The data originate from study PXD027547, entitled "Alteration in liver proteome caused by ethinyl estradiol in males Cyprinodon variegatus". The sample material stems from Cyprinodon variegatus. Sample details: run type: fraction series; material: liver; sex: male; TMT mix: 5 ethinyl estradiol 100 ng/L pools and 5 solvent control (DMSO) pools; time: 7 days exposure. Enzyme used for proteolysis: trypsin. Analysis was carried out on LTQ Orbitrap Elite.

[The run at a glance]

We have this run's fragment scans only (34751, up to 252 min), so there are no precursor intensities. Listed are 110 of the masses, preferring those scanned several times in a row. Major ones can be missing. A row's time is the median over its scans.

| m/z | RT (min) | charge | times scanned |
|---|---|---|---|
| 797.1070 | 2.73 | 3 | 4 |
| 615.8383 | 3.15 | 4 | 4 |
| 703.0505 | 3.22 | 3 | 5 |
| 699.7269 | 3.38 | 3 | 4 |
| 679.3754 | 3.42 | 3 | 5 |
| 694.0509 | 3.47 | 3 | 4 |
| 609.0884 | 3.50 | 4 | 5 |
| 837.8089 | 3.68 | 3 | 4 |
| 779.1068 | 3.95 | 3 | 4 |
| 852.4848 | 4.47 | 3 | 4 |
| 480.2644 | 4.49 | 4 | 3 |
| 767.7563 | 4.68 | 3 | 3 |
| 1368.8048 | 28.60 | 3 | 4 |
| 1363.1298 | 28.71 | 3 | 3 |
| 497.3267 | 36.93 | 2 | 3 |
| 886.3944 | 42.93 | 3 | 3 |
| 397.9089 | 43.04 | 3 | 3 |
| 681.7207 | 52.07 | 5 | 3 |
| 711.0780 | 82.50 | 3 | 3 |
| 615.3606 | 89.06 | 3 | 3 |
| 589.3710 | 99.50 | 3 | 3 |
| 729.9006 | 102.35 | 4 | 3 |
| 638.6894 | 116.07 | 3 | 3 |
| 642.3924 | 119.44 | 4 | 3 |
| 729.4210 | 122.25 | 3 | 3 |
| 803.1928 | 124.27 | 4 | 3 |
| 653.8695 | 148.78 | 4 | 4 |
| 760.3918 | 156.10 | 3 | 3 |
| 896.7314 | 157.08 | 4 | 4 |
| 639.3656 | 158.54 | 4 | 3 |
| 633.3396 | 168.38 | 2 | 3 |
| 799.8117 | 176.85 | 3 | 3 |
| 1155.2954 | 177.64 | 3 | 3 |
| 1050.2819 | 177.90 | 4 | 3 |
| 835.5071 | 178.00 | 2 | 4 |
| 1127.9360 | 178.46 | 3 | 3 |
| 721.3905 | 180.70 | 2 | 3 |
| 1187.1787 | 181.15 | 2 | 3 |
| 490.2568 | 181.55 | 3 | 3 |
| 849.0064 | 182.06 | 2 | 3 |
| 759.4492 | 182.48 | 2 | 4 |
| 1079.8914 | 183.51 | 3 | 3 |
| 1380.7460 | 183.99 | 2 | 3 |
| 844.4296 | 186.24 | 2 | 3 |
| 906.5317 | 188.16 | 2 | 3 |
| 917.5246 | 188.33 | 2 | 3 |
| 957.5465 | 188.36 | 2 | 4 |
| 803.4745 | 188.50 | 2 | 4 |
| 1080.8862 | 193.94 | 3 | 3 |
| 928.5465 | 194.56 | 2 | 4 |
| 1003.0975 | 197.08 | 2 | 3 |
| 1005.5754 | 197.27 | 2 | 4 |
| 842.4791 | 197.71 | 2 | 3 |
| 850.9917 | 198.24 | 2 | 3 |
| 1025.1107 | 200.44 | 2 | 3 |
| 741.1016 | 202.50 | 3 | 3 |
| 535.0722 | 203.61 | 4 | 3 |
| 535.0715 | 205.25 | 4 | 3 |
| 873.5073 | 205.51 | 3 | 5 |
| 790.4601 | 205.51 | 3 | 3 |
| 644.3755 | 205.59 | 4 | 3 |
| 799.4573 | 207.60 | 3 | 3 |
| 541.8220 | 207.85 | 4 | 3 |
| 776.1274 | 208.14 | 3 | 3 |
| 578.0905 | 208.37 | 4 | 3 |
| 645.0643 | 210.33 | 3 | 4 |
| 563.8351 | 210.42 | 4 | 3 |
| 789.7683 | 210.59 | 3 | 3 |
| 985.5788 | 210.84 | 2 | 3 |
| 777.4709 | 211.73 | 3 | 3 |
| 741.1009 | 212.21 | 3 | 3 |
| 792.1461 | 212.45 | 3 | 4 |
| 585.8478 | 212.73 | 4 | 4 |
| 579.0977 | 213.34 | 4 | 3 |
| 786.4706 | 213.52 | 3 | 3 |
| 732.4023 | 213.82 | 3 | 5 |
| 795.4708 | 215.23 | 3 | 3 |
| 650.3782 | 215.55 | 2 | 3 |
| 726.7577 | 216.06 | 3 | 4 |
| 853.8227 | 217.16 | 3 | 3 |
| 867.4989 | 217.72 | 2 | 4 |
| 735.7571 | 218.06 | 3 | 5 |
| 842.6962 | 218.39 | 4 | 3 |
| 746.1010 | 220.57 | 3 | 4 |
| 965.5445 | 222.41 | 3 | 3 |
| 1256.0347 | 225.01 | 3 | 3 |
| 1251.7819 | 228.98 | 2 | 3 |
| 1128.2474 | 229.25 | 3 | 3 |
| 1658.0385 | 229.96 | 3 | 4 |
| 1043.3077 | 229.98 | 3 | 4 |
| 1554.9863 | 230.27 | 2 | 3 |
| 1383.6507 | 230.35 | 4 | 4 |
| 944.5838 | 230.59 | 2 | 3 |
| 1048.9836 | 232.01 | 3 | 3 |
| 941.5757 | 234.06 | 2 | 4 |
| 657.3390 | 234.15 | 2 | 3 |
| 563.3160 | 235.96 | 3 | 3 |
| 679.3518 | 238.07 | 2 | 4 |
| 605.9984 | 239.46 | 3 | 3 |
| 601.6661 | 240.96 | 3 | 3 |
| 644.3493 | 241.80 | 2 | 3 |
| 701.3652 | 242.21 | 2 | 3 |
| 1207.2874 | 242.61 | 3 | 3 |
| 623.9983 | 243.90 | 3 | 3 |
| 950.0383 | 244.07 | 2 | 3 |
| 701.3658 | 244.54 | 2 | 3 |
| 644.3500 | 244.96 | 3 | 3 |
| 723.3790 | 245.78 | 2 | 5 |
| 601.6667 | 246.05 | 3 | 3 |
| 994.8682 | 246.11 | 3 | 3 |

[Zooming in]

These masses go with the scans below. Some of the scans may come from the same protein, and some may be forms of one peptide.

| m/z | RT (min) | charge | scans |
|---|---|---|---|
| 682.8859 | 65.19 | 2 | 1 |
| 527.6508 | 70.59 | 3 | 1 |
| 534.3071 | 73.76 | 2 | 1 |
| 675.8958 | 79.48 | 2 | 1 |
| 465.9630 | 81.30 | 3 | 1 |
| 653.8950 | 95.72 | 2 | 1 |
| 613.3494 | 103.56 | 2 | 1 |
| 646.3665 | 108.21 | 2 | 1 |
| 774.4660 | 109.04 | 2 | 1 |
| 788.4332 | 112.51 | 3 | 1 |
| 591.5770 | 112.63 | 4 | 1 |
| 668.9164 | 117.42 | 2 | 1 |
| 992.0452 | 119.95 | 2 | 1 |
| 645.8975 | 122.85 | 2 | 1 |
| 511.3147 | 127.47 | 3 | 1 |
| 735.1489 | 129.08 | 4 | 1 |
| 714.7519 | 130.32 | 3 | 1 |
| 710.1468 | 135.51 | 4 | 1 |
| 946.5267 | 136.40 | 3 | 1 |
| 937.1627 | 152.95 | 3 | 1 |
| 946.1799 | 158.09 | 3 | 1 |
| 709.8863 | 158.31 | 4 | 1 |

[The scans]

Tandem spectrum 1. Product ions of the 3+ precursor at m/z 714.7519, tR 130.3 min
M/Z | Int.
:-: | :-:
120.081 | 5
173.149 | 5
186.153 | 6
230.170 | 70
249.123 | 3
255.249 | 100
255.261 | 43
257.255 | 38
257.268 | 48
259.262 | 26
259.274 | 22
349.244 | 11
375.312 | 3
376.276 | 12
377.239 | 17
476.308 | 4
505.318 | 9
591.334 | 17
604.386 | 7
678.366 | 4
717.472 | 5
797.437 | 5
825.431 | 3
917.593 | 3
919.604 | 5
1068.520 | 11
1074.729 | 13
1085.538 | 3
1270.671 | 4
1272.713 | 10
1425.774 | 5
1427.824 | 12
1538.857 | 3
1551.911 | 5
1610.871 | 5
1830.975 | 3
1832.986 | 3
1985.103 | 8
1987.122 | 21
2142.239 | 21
Annotation:
376.28: y1 +K(+229.16)
505.32: y2 +E
604.39: y3 +V
717.47: y4 +L
1074.73: y5 +K(+229.16)
1551.91: y10
377.24: b1 +(+229.16)-F
476.31: b2 +V
591.33: b3 +D
678.37: b4 +S
825.43: b5 +F
1068.52: b8 +GAD
1425.77: b9 +K(+229.16)
1538.86: b10 +L
349.24: a1
797.44: a5
2142.24: precursor
120.08: imm(F)
230.17: intact tag
Top candidate: (+229.16)-FVDSFGADK(+229.16)LVEK(+229.16), very strong
From: enoyl-CoA hydratase (A0A3Q2EJ81)

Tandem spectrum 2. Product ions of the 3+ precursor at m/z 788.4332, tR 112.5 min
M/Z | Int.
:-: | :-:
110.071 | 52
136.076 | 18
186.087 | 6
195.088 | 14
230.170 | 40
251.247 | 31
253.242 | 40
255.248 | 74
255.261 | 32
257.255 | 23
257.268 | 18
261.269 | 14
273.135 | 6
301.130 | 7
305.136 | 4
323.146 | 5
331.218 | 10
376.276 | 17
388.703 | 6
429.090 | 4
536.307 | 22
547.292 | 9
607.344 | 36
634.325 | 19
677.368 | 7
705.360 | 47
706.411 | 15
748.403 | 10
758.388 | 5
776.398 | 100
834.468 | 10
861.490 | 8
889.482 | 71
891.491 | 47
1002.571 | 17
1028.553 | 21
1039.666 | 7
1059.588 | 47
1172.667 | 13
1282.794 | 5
Annotation:
376.28: y1 +K(+229.16)
536.31: y2 +C(+57.02)
607.34: y3 +A
706.41: y4 +V
834.47: y5 +Q
891.49: y6 +G
1028.55: y7 +H
331.22: b1 +(+229.16)-T
547.29: b3 +SE
634.33: b4 +S
705.36: b5 +A
776.40: b6 +A
889.48: b7 +L
1002.57: b8 +I
1059.59: b9 +G
1172.67: b10 +L
758.39: b6-H2O
677.37: a5
748.40: a6
861.49: a7
186.09: int GQ
195.09: int HG
273.14: int YH-CO
301.13: int YH
323.15: int HGQ
110.07: imm(H)
136.08: imm(Y)
230.17: intact tag
Top candidate: (+229.16)-TSESAALIGLYHGQVAC(+57.02)K(+229.16), very strong
From: enoyl-CoA hydratase (A0A3Q2EJ81)

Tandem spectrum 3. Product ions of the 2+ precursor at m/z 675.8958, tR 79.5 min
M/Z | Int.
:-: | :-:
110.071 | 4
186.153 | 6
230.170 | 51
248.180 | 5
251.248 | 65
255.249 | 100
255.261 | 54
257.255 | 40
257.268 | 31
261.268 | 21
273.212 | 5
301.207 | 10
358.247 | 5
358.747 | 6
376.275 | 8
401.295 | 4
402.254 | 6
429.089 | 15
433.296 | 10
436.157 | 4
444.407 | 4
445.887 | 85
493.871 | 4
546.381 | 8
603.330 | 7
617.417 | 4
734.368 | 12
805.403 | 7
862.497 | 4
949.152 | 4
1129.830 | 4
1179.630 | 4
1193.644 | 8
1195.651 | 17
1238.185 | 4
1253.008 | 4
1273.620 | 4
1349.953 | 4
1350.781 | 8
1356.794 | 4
Annotation:
376.28: y1 +K(+229.16)
433.30: y2 +G
546.38: y3 +L
617.42: y4 +A
862.50: y6 +NM
301.21: b1 +(+229.16)-A
402.25: b2 +T
603.33: b4 +SN
734.37: b5 +M
805.40: b6 +A
273.21: a1
1350.78: precursor
230.17: intact tag
Top candidate: (+229.16)-ATSNMALGK(+229.16), strong
From: Serine/threonine-protein phosphatase (A0A3Q2CS60)

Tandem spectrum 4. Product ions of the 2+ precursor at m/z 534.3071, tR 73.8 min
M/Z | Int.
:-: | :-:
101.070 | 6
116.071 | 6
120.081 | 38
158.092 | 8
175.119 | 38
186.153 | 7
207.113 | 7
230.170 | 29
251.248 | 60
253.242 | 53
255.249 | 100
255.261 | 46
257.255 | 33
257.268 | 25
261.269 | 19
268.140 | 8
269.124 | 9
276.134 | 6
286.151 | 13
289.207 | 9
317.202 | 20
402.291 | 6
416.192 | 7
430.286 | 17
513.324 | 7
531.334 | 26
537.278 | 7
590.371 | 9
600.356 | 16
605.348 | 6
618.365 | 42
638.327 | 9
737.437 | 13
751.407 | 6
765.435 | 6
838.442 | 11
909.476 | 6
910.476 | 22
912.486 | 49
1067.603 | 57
Annotation:
175.12: y1 +R
537.28: y4 +SFQ
638.33: y5 +T
751.41: y6 +I
317.20: b1 +(+229.16)-S
430.29: b2 +I
531.33: b3 +T
618.37: b4 +S
765.44: b5 +F
158.09: y1-NH3
286.15: y2-NH3
513.32: b3-H2O
600.36: b4-H2O
289.21: a1
402.29: a2
590.37: a4
737.44: a5
1067.60: precursor
101.07: imm(Q)
120.08: imm(F)
230.17: intact tag
Top candidate: (+229.16)-SITSFQR, very strong
From: enoyl-CoA hydratase (A0A3Q2EJ81)

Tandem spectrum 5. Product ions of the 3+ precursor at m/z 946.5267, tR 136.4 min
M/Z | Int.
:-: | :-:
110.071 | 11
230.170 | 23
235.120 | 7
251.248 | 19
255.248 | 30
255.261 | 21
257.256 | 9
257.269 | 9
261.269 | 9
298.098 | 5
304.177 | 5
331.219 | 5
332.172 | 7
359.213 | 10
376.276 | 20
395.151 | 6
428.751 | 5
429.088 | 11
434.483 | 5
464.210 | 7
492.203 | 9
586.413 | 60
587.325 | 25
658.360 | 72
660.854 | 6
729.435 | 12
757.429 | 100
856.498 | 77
Annotation:
376.28: y1 +K(+229.16)
586.41: y3 +PI
359.21: b1 +(+229.16)-E
587.33: b3 +VE
658.36: b4 +A
757.43: b5 +V
856.50: b6 +V
331.22: a1
729.44: a5
235.12: int PH
298.10: int HC(+57.02)
332.17: int PPH
395.15: int PHC(+57.02)
492.20: int PPHC(+57.02)
110.07: imm(H)
230.17: intact tag
Top candidate: (+229.16)-EVEAVVPPHC(+57.02)IFASNTSALPIK(+229.16), strong
From: enoyl-CoA hydratase (A0A3Q2EJ81)

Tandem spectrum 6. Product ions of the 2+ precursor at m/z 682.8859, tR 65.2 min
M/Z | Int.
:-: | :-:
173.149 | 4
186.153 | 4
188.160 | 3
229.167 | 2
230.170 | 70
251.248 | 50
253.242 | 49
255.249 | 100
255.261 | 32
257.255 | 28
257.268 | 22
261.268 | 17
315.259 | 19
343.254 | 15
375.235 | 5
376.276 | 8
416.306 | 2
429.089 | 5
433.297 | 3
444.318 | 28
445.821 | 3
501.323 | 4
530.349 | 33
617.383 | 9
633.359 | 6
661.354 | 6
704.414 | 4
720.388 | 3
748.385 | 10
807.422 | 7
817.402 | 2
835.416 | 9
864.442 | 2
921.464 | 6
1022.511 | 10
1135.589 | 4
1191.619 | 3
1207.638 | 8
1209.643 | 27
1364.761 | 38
Annotation:
376.28: y1 +K(+229.16)
433.30: y2 +G
530.35: y3 +P
617.38: y4 +S
704.41: y5 +S
864.44: y6 +C(+57.02)
921.46: y7 +G
1022.51: y8 +T
343.25: b1 +(+229.16)-I
501.32: b3 +TG
661.35: b4 +C(+57.02)
748.39: b5 +S
835.42: b6 +S
817.40: b6-H2O
315.26: a1
416.31: a2
633.36: a4
720.39: a5
807.42: a6
1364.76: precursor
230.17: intact tag
Top candidate: (+229.16)-ITGC(+57.02)SSPGK(+229.16), very strong
From: T-complex protein 1 subunit delta (A0A3Q2D650)

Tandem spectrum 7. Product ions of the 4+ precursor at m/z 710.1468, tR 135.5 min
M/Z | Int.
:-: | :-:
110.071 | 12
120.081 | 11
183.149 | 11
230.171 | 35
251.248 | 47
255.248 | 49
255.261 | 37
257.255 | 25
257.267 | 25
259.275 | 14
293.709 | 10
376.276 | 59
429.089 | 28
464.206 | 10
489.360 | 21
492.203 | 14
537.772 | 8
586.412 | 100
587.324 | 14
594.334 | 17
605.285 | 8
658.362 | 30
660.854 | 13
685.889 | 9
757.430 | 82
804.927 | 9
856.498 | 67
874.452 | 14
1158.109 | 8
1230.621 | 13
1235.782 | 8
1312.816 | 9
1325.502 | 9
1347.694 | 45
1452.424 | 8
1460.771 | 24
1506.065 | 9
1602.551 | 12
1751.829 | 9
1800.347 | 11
The same neutral mass as scan 5, in a different charge state. Recurring here: that scan's b3, b4, b5, b6, y1 and y3.
Annotation:
376.28: y1 +K(+229.16)
489.36: y2 +I
586.41: y3 +P
293.71: y3^2+
587.32: b3 +(+229.16)-EVE
658.36: b4 +A
757.43: b5 +V
856.50: b6 +V
594.33: b9^2+ +PPH
1347.69: b10 +C(+57.02)
1460.77: b11 +I
874.45: b14-H2O^2+
492.20: int PPHC(+57.02)
605.29: int PPHC(+57.02)I
110.07: imm(H)
120.08: imm(F)
230.17: intact tag
Top candidate: (+229.16)-EVEAVVPPHC(+57.02)IFASNTSALPIK(+229.16), strong
From: enoyl-CoA hydratase (A0A3Q2EJ81)

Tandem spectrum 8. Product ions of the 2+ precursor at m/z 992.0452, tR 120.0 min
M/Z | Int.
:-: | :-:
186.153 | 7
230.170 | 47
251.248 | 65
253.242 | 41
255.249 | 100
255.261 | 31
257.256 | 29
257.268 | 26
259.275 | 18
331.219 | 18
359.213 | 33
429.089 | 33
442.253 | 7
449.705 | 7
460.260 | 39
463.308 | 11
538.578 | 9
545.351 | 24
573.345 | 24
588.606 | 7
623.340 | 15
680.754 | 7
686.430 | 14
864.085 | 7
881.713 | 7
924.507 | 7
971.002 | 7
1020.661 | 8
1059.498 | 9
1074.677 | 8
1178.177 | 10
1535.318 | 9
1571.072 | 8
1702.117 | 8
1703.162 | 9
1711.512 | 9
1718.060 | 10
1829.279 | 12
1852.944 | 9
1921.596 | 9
Annotation:
463.31: y2 +SK(+229.16)
623.34: y3 +C(+57.02)
924.51: y6 +TSL
359.21: b1 +(+229.16)-E
460.26: b2 +T
573.35: b3 +L
686.43: b4 +L
442.25: b2-H2O
331.22: a1
545.35: a3
230.17: intact tag
Top candidate: (+229.16)-ETLLNSATTSLC(+57.02)SK(+229.16), very strong
From: T-complex protein 1 subunit delta (A0A3Q2D650)

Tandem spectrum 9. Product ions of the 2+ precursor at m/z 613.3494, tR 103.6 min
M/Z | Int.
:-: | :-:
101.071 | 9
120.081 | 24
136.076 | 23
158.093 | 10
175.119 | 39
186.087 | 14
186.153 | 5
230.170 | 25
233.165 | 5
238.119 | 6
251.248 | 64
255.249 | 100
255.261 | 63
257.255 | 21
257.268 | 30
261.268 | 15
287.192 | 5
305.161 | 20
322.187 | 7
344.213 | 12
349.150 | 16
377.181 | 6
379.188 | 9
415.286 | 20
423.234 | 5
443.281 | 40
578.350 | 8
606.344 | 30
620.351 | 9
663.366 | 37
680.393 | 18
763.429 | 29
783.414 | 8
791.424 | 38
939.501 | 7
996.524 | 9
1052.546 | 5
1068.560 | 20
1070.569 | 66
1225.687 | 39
Annotation:
175.12: y1 +R
322.19: y2 +F
620.35: y5 +GQI
783.41: y6 +Y
939.50: y8 +GV
287.19: b1 +(+229.16)-G
344.21: b2 +G
443.28: b3 +V
606.34: b4 +Y
663.37: b5 +G
791.42: b6 +Q
158.09: y1-NH3
305.16: y2-NH3
415.29: a3
578.35: a4
763.43: a6
1225.69: precursor
349.15: int YGQ
377.18: int GVYG
101.07: imm(Q)
120.08: imm(F)
136.08: imm(Y)
230.17: intact tag
Top candidate: (+229.16)-GGVYGQIFR, very strong
From: Alanine--glyoxylate aminotransferase 2, mitochondrial (A0A3Q2D6X2)

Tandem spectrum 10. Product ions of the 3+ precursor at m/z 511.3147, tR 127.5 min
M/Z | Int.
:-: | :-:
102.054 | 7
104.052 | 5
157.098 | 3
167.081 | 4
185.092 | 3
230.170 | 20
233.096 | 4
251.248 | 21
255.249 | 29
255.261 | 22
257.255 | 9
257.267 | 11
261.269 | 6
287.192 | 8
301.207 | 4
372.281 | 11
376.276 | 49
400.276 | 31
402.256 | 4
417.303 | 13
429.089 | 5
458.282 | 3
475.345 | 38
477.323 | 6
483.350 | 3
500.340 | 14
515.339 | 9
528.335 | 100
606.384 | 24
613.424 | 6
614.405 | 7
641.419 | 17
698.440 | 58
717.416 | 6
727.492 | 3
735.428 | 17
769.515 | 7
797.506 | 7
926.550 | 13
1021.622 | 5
Annotation:
376.28: y1 +K(+229.16)
475.35: y2 +V
606.38: y3 +M
735.43: y4 +E
287.19: b1 +(+229.16)-G
400.28: b2 +L
528.34: b3 +Q
641.42: b4 +I
698.44: b5 +G
797.51: b6 +V
926.55: b7 +E
717.42: y4-H2O
372.28: a2
500.34: a3
613.42: a4
769.52: a6
157.10: int GV
102.05: imm(E)
104.05: imm(M)
230.17: intact tag
Top candidate: (+229.16)-GLQIGVEMVK(+229.16), very strong
From: Alanine--glyoxylate aminotransferase 2, mitochondrial (A0A3Q2D6X2)

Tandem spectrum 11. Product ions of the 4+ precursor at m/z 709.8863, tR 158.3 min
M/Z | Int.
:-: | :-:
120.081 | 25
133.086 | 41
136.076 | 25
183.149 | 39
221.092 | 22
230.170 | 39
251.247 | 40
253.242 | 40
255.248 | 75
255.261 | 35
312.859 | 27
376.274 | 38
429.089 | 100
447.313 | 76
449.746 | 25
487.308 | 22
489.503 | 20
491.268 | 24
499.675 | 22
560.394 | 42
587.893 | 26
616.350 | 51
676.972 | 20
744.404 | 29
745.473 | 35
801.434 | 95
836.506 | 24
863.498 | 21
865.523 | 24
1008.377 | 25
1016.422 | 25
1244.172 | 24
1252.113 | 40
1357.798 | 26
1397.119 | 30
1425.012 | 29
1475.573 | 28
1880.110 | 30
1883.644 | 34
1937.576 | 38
Annotation:
376.27: y1 +K(+229.16)
447.31: y2 +A
560.39: y3 +L
745.47: y5 +GQ
487.31: b3 +(+229.16)-TGV
616.35: b4 +E
744.40: b5 +Q
801.43: b6 +G
120.08: imm(F)
136.08: imm(Y)
230.17: intact tag
Top candidate: (+229.16)-TGVEQGPIAGYLAESQNFGQLAK(+229.16), strong
From: enoyl-CoA hydratase (A0A3Q2EJ81)

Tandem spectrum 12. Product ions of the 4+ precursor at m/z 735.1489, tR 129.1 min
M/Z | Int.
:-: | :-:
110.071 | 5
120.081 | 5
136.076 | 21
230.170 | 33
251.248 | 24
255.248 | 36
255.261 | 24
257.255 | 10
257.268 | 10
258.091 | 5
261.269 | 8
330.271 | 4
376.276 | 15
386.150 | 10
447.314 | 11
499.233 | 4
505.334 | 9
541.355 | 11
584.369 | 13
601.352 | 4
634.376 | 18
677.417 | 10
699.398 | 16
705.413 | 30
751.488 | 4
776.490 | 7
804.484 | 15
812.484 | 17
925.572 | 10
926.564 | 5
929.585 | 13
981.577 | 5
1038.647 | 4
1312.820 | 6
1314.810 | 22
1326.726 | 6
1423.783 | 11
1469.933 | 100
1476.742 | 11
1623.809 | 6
Annotation:
376.28: y1 +K(+229.16)
447.31: y2 +A
584.37: y3 +H
699.40: y4 +D
812.48: y5 +L
925.57: y6 +L
1038.65: y7 +L
1326.73: y9 +C(+57.02)Q
1423.78: y10 +P
505.33: b2 +K(+229.16)F
634.38: b3 +E
705.41: b4 +A
804.48: b5 +V
330.27: a1
677.42: a4
776.49: a5
386.15: int PC(+57.02)Q
499.23: int PC(+57.02)QL
110.07: imm(H)
120.08: imm(F)
136.08: imm(Y)
230.17: intact tag
Top candidate: K(+229.16)FEAVYGNQFTPC(+57.02)QLLLDHAK(+229.16), strong; (+229.16)-KFEAVYGNQFTPC(+57.02)QLLLDHAK(+229.16), very weak
Positional isomers that this scan does not fully resolve.
From: enoyl-CoA hydratase (A0A3Q2EJ81)

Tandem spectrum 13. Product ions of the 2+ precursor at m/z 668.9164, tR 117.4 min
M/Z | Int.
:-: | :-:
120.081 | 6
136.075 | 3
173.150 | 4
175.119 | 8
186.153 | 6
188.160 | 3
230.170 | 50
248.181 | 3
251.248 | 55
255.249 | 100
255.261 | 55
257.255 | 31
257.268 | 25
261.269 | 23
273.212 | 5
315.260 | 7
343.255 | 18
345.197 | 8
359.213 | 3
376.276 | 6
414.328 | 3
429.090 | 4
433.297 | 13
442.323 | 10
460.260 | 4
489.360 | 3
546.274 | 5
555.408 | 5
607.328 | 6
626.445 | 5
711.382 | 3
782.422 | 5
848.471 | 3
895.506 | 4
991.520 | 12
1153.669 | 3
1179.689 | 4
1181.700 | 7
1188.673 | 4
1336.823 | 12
Annotation:
376.28: y1 +K(+229.16)
433.30: y2 +G
711.38: y4 +YD
782.42: y5 +A
895.51: y6 +L
343.26: b1 +(+229.16)-L
442.32: b2 +V
555.41: b3 +L
626.45: b4 +A
315.26: a1
414.33: a2
1336.82: precursor
136.08: imm(Y)
230.17: intact tag
Top candidate: (+229.16)-LVLAYDGK(+229.16), very strong
From: TAP binding protein (tapasin), tandem duplicate 1 (A0A3Q2DKM6)

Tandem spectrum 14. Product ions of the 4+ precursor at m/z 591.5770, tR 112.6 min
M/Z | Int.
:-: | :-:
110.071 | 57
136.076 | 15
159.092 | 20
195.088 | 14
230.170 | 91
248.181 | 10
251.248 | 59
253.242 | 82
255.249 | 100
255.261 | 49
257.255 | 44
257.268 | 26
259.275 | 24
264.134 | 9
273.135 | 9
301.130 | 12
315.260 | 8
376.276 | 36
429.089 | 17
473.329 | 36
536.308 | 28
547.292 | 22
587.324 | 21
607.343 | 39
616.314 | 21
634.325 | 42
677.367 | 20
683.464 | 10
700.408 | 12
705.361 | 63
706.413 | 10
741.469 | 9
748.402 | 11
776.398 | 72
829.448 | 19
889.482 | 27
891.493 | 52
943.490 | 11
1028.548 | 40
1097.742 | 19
Same neutral mass as scan 2, at another charge and at about the same time. Shared peaks include scan 2's b6, b7, y1, y2, y3, y4, y6 and y7.
Annotation:
376.28: y1 +K(+229.16)
536.31: y2 +C(+57.02)
607.34: y3 +A
706.41: y4 +V
891.49: y6 +GQ
1028.55: y7 +H
547.29: b3 +(+229.16)-TSE
634.33: b4 +S
705.36: b5 +A
776.40: b6 +A
889.48: b7 +L
829.45: b14^2+
616.31: b4-H2O
677.37: a5
748.40: a6
587.32: precursor-NH3^4+
195.09: int HG
273.14: int YH-CO
301.13: int YH
110.07: imm(H)
136.08: imm(Y)
230.17: intact tag
Top candidate: (+229.16)-TSESAALIGLYHGQVAC(+57.02)K(+229.16), very strong
From: enoyl-CoA hydratase (A0A3Q2EJ81)

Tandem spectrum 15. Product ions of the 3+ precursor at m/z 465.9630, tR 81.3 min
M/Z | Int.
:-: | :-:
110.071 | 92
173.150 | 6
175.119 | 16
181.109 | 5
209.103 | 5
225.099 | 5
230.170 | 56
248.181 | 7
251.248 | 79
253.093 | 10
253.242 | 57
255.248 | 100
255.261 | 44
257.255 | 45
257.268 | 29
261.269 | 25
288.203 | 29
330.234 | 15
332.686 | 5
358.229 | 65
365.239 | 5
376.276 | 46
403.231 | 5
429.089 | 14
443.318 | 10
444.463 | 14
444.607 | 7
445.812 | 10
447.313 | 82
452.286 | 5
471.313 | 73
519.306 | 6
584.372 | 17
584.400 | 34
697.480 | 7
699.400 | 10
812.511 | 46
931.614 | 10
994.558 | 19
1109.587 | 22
Compared with scan 12, the neutral mass is about 1541.70 Da lighter. Shared peaks include that scan's y1, y2, y3 and y4.
Annotation:
376.28: y1 +K(+229.16)
447.31: y2 +A
584.37: y3 +H
699.40: y4 +D
358.23: b1 +(+229.16)-Q
471.31: b2 +L
584.40: b3 +L
697.48: b4 +L
812.51: b5 +D
330.23: a1
443.32: a2
181.11: int HA-CO
209.10: int HA
225.10: int DH-CO
253.09: int DH
110.07: imm(H)
230.17: intact tag
Top candidate: (+229.16)-QLLLDHAK(+229.16), very strong
From: enoyl-CoA hydratase (A0A3Q2EJ81)

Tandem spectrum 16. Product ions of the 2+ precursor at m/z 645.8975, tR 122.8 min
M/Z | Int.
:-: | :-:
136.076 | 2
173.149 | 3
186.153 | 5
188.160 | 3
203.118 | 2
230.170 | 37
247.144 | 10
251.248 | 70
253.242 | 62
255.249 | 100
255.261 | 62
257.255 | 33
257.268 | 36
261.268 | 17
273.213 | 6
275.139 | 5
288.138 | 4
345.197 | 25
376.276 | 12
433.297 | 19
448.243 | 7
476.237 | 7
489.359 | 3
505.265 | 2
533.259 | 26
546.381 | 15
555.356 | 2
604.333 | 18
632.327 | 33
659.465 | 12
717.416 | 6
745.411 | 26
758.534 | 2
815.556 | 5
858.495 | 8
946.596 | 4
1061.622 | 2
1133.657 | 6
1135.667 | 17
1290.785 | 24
Annotation:
376.28: y1 +K(+229.16)
433.30: y2 +G
546.38: y3 +I
659.47: y4 +L
758.53: y5 +V
815.56: y6 +G
946.60: y7 +M
345.20: b1 +(+229.16)-D
476.24: b2 +M
533.26: b3 +G
632.33: b4 +V
745.41: b5 +L
858.50: b6 +I
448.24: a2
505.27: a3
604.33: a4
717.42: a5
1290.79: precursor
288.14: int MGV
230.17: intact tag
Top candidate: (+229.16)-DMGVLIGK(+229.16), very strong
From: Alanine--glyoxylate aminotransferase 2, mitochondrial (A0A3Q2D6X2)

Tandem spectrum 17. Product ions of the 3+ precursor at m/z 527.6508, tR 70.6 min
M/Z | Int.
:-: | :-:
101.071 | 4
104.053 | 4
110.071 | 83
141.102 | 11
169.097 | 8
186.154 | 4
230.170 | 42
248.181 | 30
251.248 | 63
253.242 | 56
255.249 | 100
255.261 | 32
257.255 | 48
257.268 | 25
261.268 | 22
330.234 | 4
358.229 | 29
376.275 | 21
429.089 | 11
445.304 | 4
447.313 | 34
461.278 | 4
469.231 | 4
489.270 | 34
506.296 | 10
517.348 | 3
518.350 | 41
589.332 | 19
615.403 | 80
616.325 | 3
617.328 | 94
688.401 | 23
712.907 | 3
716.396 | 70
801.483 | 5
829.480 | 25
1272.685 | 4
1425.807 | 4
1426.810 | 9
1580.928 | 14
Annotation:
376.28: y1 +K(+229.16)
447.31: y2 +A
518.35: y3 +A
615.40: y4 +P
358.23: b1 +(+229.16)-Q
489.27: b2 +M
617.33: b3 +Q
716.40: b4 +V
829.48: b5 +L
330.23: a1
461.28: a2
589.33: a3
688.40: a4
801.48: a5
1580.93: precursor
141.10: int PA-CO
169.10: int PA
101.07: imm(Q)
104.05: imm(M)
110.07: imm(H)
230.17: intact tag
Top candidate: (+229.16)-QMQVLHPAAK(+229.16), very strong
From: T-complex protein 1 subunit delta (A0A3Q2D650)

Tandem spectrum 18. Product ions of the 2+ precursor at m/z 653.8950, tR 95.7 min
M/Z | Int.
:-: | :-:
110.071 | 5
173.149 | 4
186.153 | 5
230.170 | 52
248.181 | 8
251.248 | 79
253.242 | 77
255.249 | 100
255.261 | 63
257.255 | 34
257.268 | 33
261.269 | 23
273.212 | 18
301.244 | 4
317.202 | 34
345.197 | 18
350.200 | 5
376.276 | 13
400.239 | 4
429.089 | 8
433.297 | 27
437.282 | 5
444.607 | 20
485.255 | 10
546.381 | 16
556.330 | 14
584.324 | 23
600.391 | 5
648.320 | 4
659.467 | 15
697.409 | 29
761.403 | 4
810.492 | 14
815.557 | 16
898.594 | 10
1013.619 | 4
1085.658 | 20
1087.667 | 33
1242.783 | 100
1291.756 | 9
Compared with scan 16, this peptide measures about 15.99 Da heavier. The peaks in common include scan 16's b1, y1, y2, y3, y4 and y6. Moved by the same mass: scan 16's b4 to 648.32, b5 to 761.40.
Annotation:
376.28: y1 +K(+229.16)
433.30: y2 +G
546.38: y3 +I
659.47: y4 +L
815.56: y6 +GV
345.20: b1 +(+229.16)-D
648.32: b4 +M(+15.99)GV
761.40: b5 +L
898.59: y7-CH4SO
485.26: b3-CH4SO
584.32: b4-CH4SO
697.41: b5-CH4SO
810.49: b6-CH4SO
317.20: a1
230.17: intact tag
Top candidate: (+229.16)-DM(+15.99)GVLIGK(+229.16), very strong
From: Alanine--glyoxylate aminotransferase 2, mitochondrial (A0A3Q2D6X2)

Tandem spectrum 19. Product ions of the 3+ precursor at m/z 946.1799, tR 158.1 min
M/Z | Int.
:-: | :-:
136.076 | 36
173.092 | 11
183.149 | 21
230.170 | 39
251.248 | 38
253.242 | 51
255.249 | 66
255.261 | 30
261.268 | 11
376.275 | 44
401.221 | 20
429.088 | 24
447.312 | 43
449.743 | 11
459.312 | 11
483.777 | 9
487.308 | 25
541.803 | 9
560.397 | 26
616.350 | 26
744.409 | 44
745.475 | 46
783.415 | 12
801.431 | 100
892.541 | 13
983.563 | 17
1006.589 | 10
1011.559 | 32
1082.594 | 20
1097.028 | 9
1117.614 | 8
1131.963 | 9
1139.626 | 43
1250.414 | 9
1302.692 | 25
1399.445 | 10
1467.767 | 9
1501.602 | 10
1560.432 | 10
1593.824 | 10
Same neutral mass as scan 11, in a different charge state and at about the same time. The peaks in common include scan 11's b3, b4, b5, b6, y1, y2, y3 and y5.
Annotation:
376.28: y1 +K(+229.16)
447.31: y2 +A
560.40: y3 +L
745.48: y5 +GQ
892.54: y6 +F
1006.59: y7 +N
487.31: b3 +(+229.16)-TGV
616.35: b4 +E
744.41: b5 +Q
801.43: b6 +G
1011.56: b8 +PI
1139.63: b10 +AG
1302.69: b11 +Y
1117.61: y8-NH3
783.42: b6-H2O
459.31: a3
136.08: imm(Y)
230.17: intact tag
Top candidate: (+229.16)-TGVEQGPIAGYLAESQNFGQLAK(+229.16), very strong
From: enoyl-CoA hydratase (A0A3Q2EJ81)

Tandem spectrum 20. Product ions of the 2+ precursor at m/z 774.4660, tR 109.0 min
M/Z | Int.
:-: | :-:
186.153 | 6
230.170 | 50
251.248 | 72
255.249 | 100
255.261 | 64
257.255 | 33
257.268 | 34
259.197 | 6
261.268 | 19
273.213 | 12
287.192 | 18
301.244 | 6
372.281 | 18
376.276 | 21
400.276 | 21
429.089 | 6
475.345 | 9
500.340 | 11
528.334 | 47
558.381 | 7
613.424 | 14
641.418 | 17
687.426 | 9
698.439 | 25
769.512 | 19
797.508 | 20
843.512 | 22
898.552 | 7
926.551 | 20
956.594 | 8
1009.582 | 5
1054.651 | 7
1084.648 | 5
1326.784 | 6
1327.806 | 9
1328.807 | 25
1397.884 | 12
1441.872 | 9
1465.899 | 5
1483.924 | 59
Against scan 10, the neutral mass is about 16.00 Da heavier. Shared peaks include scan 10's b2, b3, b4, b5, b6, b7, y1 and y2.
Annotation:
376.28: y1 +K(+229.16)
475.35: y2 +V
287.19: b1 +(+229.16)-G
400.28: b2 +L
528.33: b3 +Q
641.42: b4 +I
698.44: b5 +G
797.51: b6 +V
926.55: b7 +E
558.38: y3-CH4SO
687.43: y4-CH4SO
843.51: y6-CH4SO
956.59: y7-CH4SO
1009.58: b8-CH4SO
259.20: a1
372.28: a2
500.34: a3
613.42: a4
769.51: a6
898.55: a7
230.17: intact tag
Top candidate: (+229.16)-GLQIGVEM(+15.99)VK(+229.16), very strong
From: Alanine--glyoxylate aminotransferase 2, mitochondrial (A0A3Q2D6X2)

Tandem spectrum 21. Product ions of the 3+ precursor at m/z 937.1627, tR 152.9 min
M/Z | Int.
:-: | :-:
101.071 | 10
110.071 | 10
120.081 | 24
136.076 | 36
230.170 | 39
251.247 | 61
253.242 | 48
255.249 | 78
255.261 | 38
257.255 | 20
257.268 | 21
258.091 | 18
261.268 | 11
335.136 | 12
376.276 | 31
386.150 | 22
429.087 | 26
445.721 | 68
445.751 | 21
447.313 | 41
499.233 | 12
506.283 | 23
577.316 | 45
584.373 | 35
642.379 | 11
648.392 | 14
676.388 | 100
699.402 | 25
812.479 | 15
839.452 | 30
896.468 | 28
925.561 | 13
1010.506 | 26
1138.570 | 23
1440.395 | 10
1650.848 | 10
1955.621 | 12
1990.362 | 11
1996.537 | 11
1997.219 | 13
Relative to scan 12, this peptide measures about 128.10 Da lighter. Shared peaks include scan 12's y1, y2, y3, y4, y5 and y6. Moved by the same mass: that scan's b3 to 506.28 (b2 here), b4 to 577.32 (b3 here), b5 to 676.39 (b4 here).
Annotation:
376.28: y1 +K(+229.16)
447.31: y2 +A
584.37: y3 +H
699.40: y4 +D
812.48: y5 +L
925.56: y6 +L
506.28: b2 +(+229.16)-FE
577.32: b3 +A
676.39: b4 +V
839.45: b5 +Y
896.47: b6 +G
1010.51: b7 +N
1138.57: b8 +Q
648.39: a4
258.09: int PC(+57.02)
335.14: int YGN
386.15: int PC(+57.02)Q
499.23: int PC(+57.02)QL
101.07: imm(Q)
110.07: imm(H)
120.08: imm(F)
136.08: imm(Y)
230.17: intact tag
Top candidate: (+229.16)-FEAVYGNQFTPC(+57.02)QLLLDHAK(+229.16), very strong
From: enoyl-CoA hydratase (A0A3Q2EJ81)

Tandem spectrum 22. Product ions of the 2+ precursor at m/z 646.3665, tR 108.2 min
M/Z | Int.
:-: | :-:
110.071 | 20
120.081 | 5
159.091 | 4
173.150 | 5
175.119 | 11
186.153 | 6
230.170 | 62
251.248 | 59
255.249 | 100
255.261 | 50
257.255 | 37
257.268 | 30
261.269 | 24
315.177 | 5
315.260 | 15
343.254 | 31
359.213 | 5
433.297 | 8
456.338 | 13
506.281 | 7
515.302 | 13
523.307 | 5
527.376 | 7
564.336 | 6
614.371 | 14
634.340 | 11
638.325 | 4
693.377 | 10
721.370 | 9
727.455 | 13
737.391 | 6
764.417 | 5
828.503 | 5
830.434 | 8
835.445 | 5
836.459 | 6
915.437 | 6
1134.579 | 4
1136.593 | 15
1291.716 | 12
Annotation:
175.12: y1 +R
515.30: b3 +(+229.16)-GVE
614.37: b4 +V
727.46: b5 +L
828.50: b6 +T
1291.72: precursor
230.17: intact tag
Top candidate: (+229.16)-GVEVLTAMSR, strong
From: T-complex protein 1 subunit delta (A0A3Q2D650)

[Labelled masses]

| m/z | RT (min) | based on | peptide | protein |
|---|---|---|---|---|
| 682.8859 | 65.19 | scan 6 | (+229.16)-ITGC(+57.02)SSPGK(+229.16) | T-complex protein 1 subunit delta (A0A3Q2D650) |
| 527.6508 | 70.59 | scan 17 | (+229.16)-QMQVLHPAAK(+229.16) | T-complex protein 1 subunit delta (A0A3Q2D650) |
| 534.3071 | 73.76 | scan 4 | (+229.16)-SITSFQR | enoyl-CoA hydratase (A0A3Q2EJ81) |
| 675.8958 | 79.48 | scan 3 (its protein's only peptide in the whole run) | (+229.16)-ATSNMALGK(+229.16) | Serine/threonine-protein phosphatase (A0A3Q2CS60) (rests on one peptide) |
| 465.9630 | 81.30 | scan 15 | (+229.16)-QLLLDHAK(+229.16) | enoyl-CoA hydratase (A0A3Q2EJ81) |
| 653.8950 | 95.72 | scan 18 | (+229.16)-DM(+15.99)GVLIGK(+229.16) | Alanine--glyoxylate aminotransferase 2, mitochondrial (A0A3Q2D6X2) |
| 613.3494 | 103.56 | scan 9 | (+229.16)-GGVYGQIFR | Alanine--glyoxylate aminotransferase 2, mitochondrial (A0A3Q2D6X2) |
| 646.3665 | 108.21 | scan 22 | (+229.16)-GVEVLTAMSR | T-complex protein 1 subunit delta (A0A3Q2D650) |
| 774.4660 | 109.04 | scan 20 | (+229.16)-GLQIGVEM(+15.99)VK(+229.16) | Alanine--glyoxylate aminotransferase 2, mitochondrial (A0A3Q2D6X2) |
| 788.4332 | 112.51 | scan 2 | (+229.16)-TSESAALIGLYHGQVAC(+57.02)K(+229.16) | enoyl-CoA hydratase (A0A3Q2EJ81) |
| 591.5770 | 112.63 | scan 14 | (+229.16)-TSESAALIGLYHGQVAC(+57.02)K(+229.16) | enoyl-CoA hydratase (A0A3Q2EJ81) |
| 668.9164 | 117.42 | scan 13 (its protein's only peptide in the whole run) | (+229.16)-LVLAYDGK(+229.16) | TAP binding protein (tapasin), tandem duplicate 1 (A0A3Q2DKM6) (rests on one peptide) |
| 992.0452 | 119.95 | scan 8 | (+229.16)-ETLLNSATTSLC(+57.02)SK(+229.16) | T-complex protein 1 subunit delta (A0A3Q2D650) |
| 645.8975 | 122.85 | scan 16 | (+229.16)-DMGVLIGK(+229.16) | Alanine--glyoxylate aminotransferase 2, mitochondrial (A0A3Q2D6X2) |
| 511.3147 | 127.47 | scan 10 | (+229.16)-GLQIGVEMVK(+229.16) | Alanine--glyoxylate aminotransferase 2, mitochondrial (A0A3Q2D6X2) |
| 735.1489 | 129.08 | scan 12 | K(+229.16)FEAVYGNQFTPC(+57.02)QLLLDHAK(+229.16) (site uncertain) | enoyl-CoA hydratase (A0A3Q2EJ81) |
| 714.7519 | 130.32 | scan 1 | (+229.16)-FVDSFGADK(+229.16)LVEK(+229.16) | enoyl-CoA hydratase (A0A3Q2EJ81) |
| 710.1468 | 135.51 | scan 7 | (+229.16)-EVEAVVPPHC(+57.02)IFASNTSALPIK(+229.16) | enoyl-CoA hydratase (A0A3Q2EJ81) |
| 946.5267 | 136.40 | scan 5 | (+229.16)-EVEAVVPPHC(+57.02)IFASNTSALPIK(+229.16) | enoyl-CoA hydratase (A0A3Q2EJ81) |
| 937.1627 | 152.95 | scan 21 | (+229.16)-FEAVYGNQFTPC(+57.02)QLLLDHAK(+229.16) | enoyl-CoA hydratase (A0A3Q2EJ81) |
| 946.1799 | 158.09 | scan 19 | (+229.16)-TGVEQGPIAGYLAESQNFGQLAK(+229.16) | enoyl-CoA hydratase (A0A3Q2EJ81) |
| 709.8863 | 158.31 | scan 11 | (+229.16)-TGVEQGPIAGYLAESQNFGQLAK(+229.16) | enoyl-CoA hydratase (A0A3Q2EJ81) |

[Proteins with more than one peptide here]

- Scans 1, 2, 4, 5, 7, 11, 12, 14, 15, 19 and 21: 8 peptides of enoyl-CoA hydratase (A0A3Q2EJ81). These scans cover residues 296-336, 402-408, 447-468, 600-612 and 615-635 of its 643 residues.
- Scans 6, 8, 17 and 22: 4 peptides of T-complex protein 1 subunit delta (A0A3Q2D650). These scans cover residues 73-82, 137-146, 154-167 and 369-377 of its 532 residues.
- Scans 9, 10, 16, 18 and 20: 3 peptides of Alanine--glyoxylate aminotransferase 2, mitochondrial (A0A3Q2D6X2). These scans cover residues 440-449 and 471-487 of its 517 residues.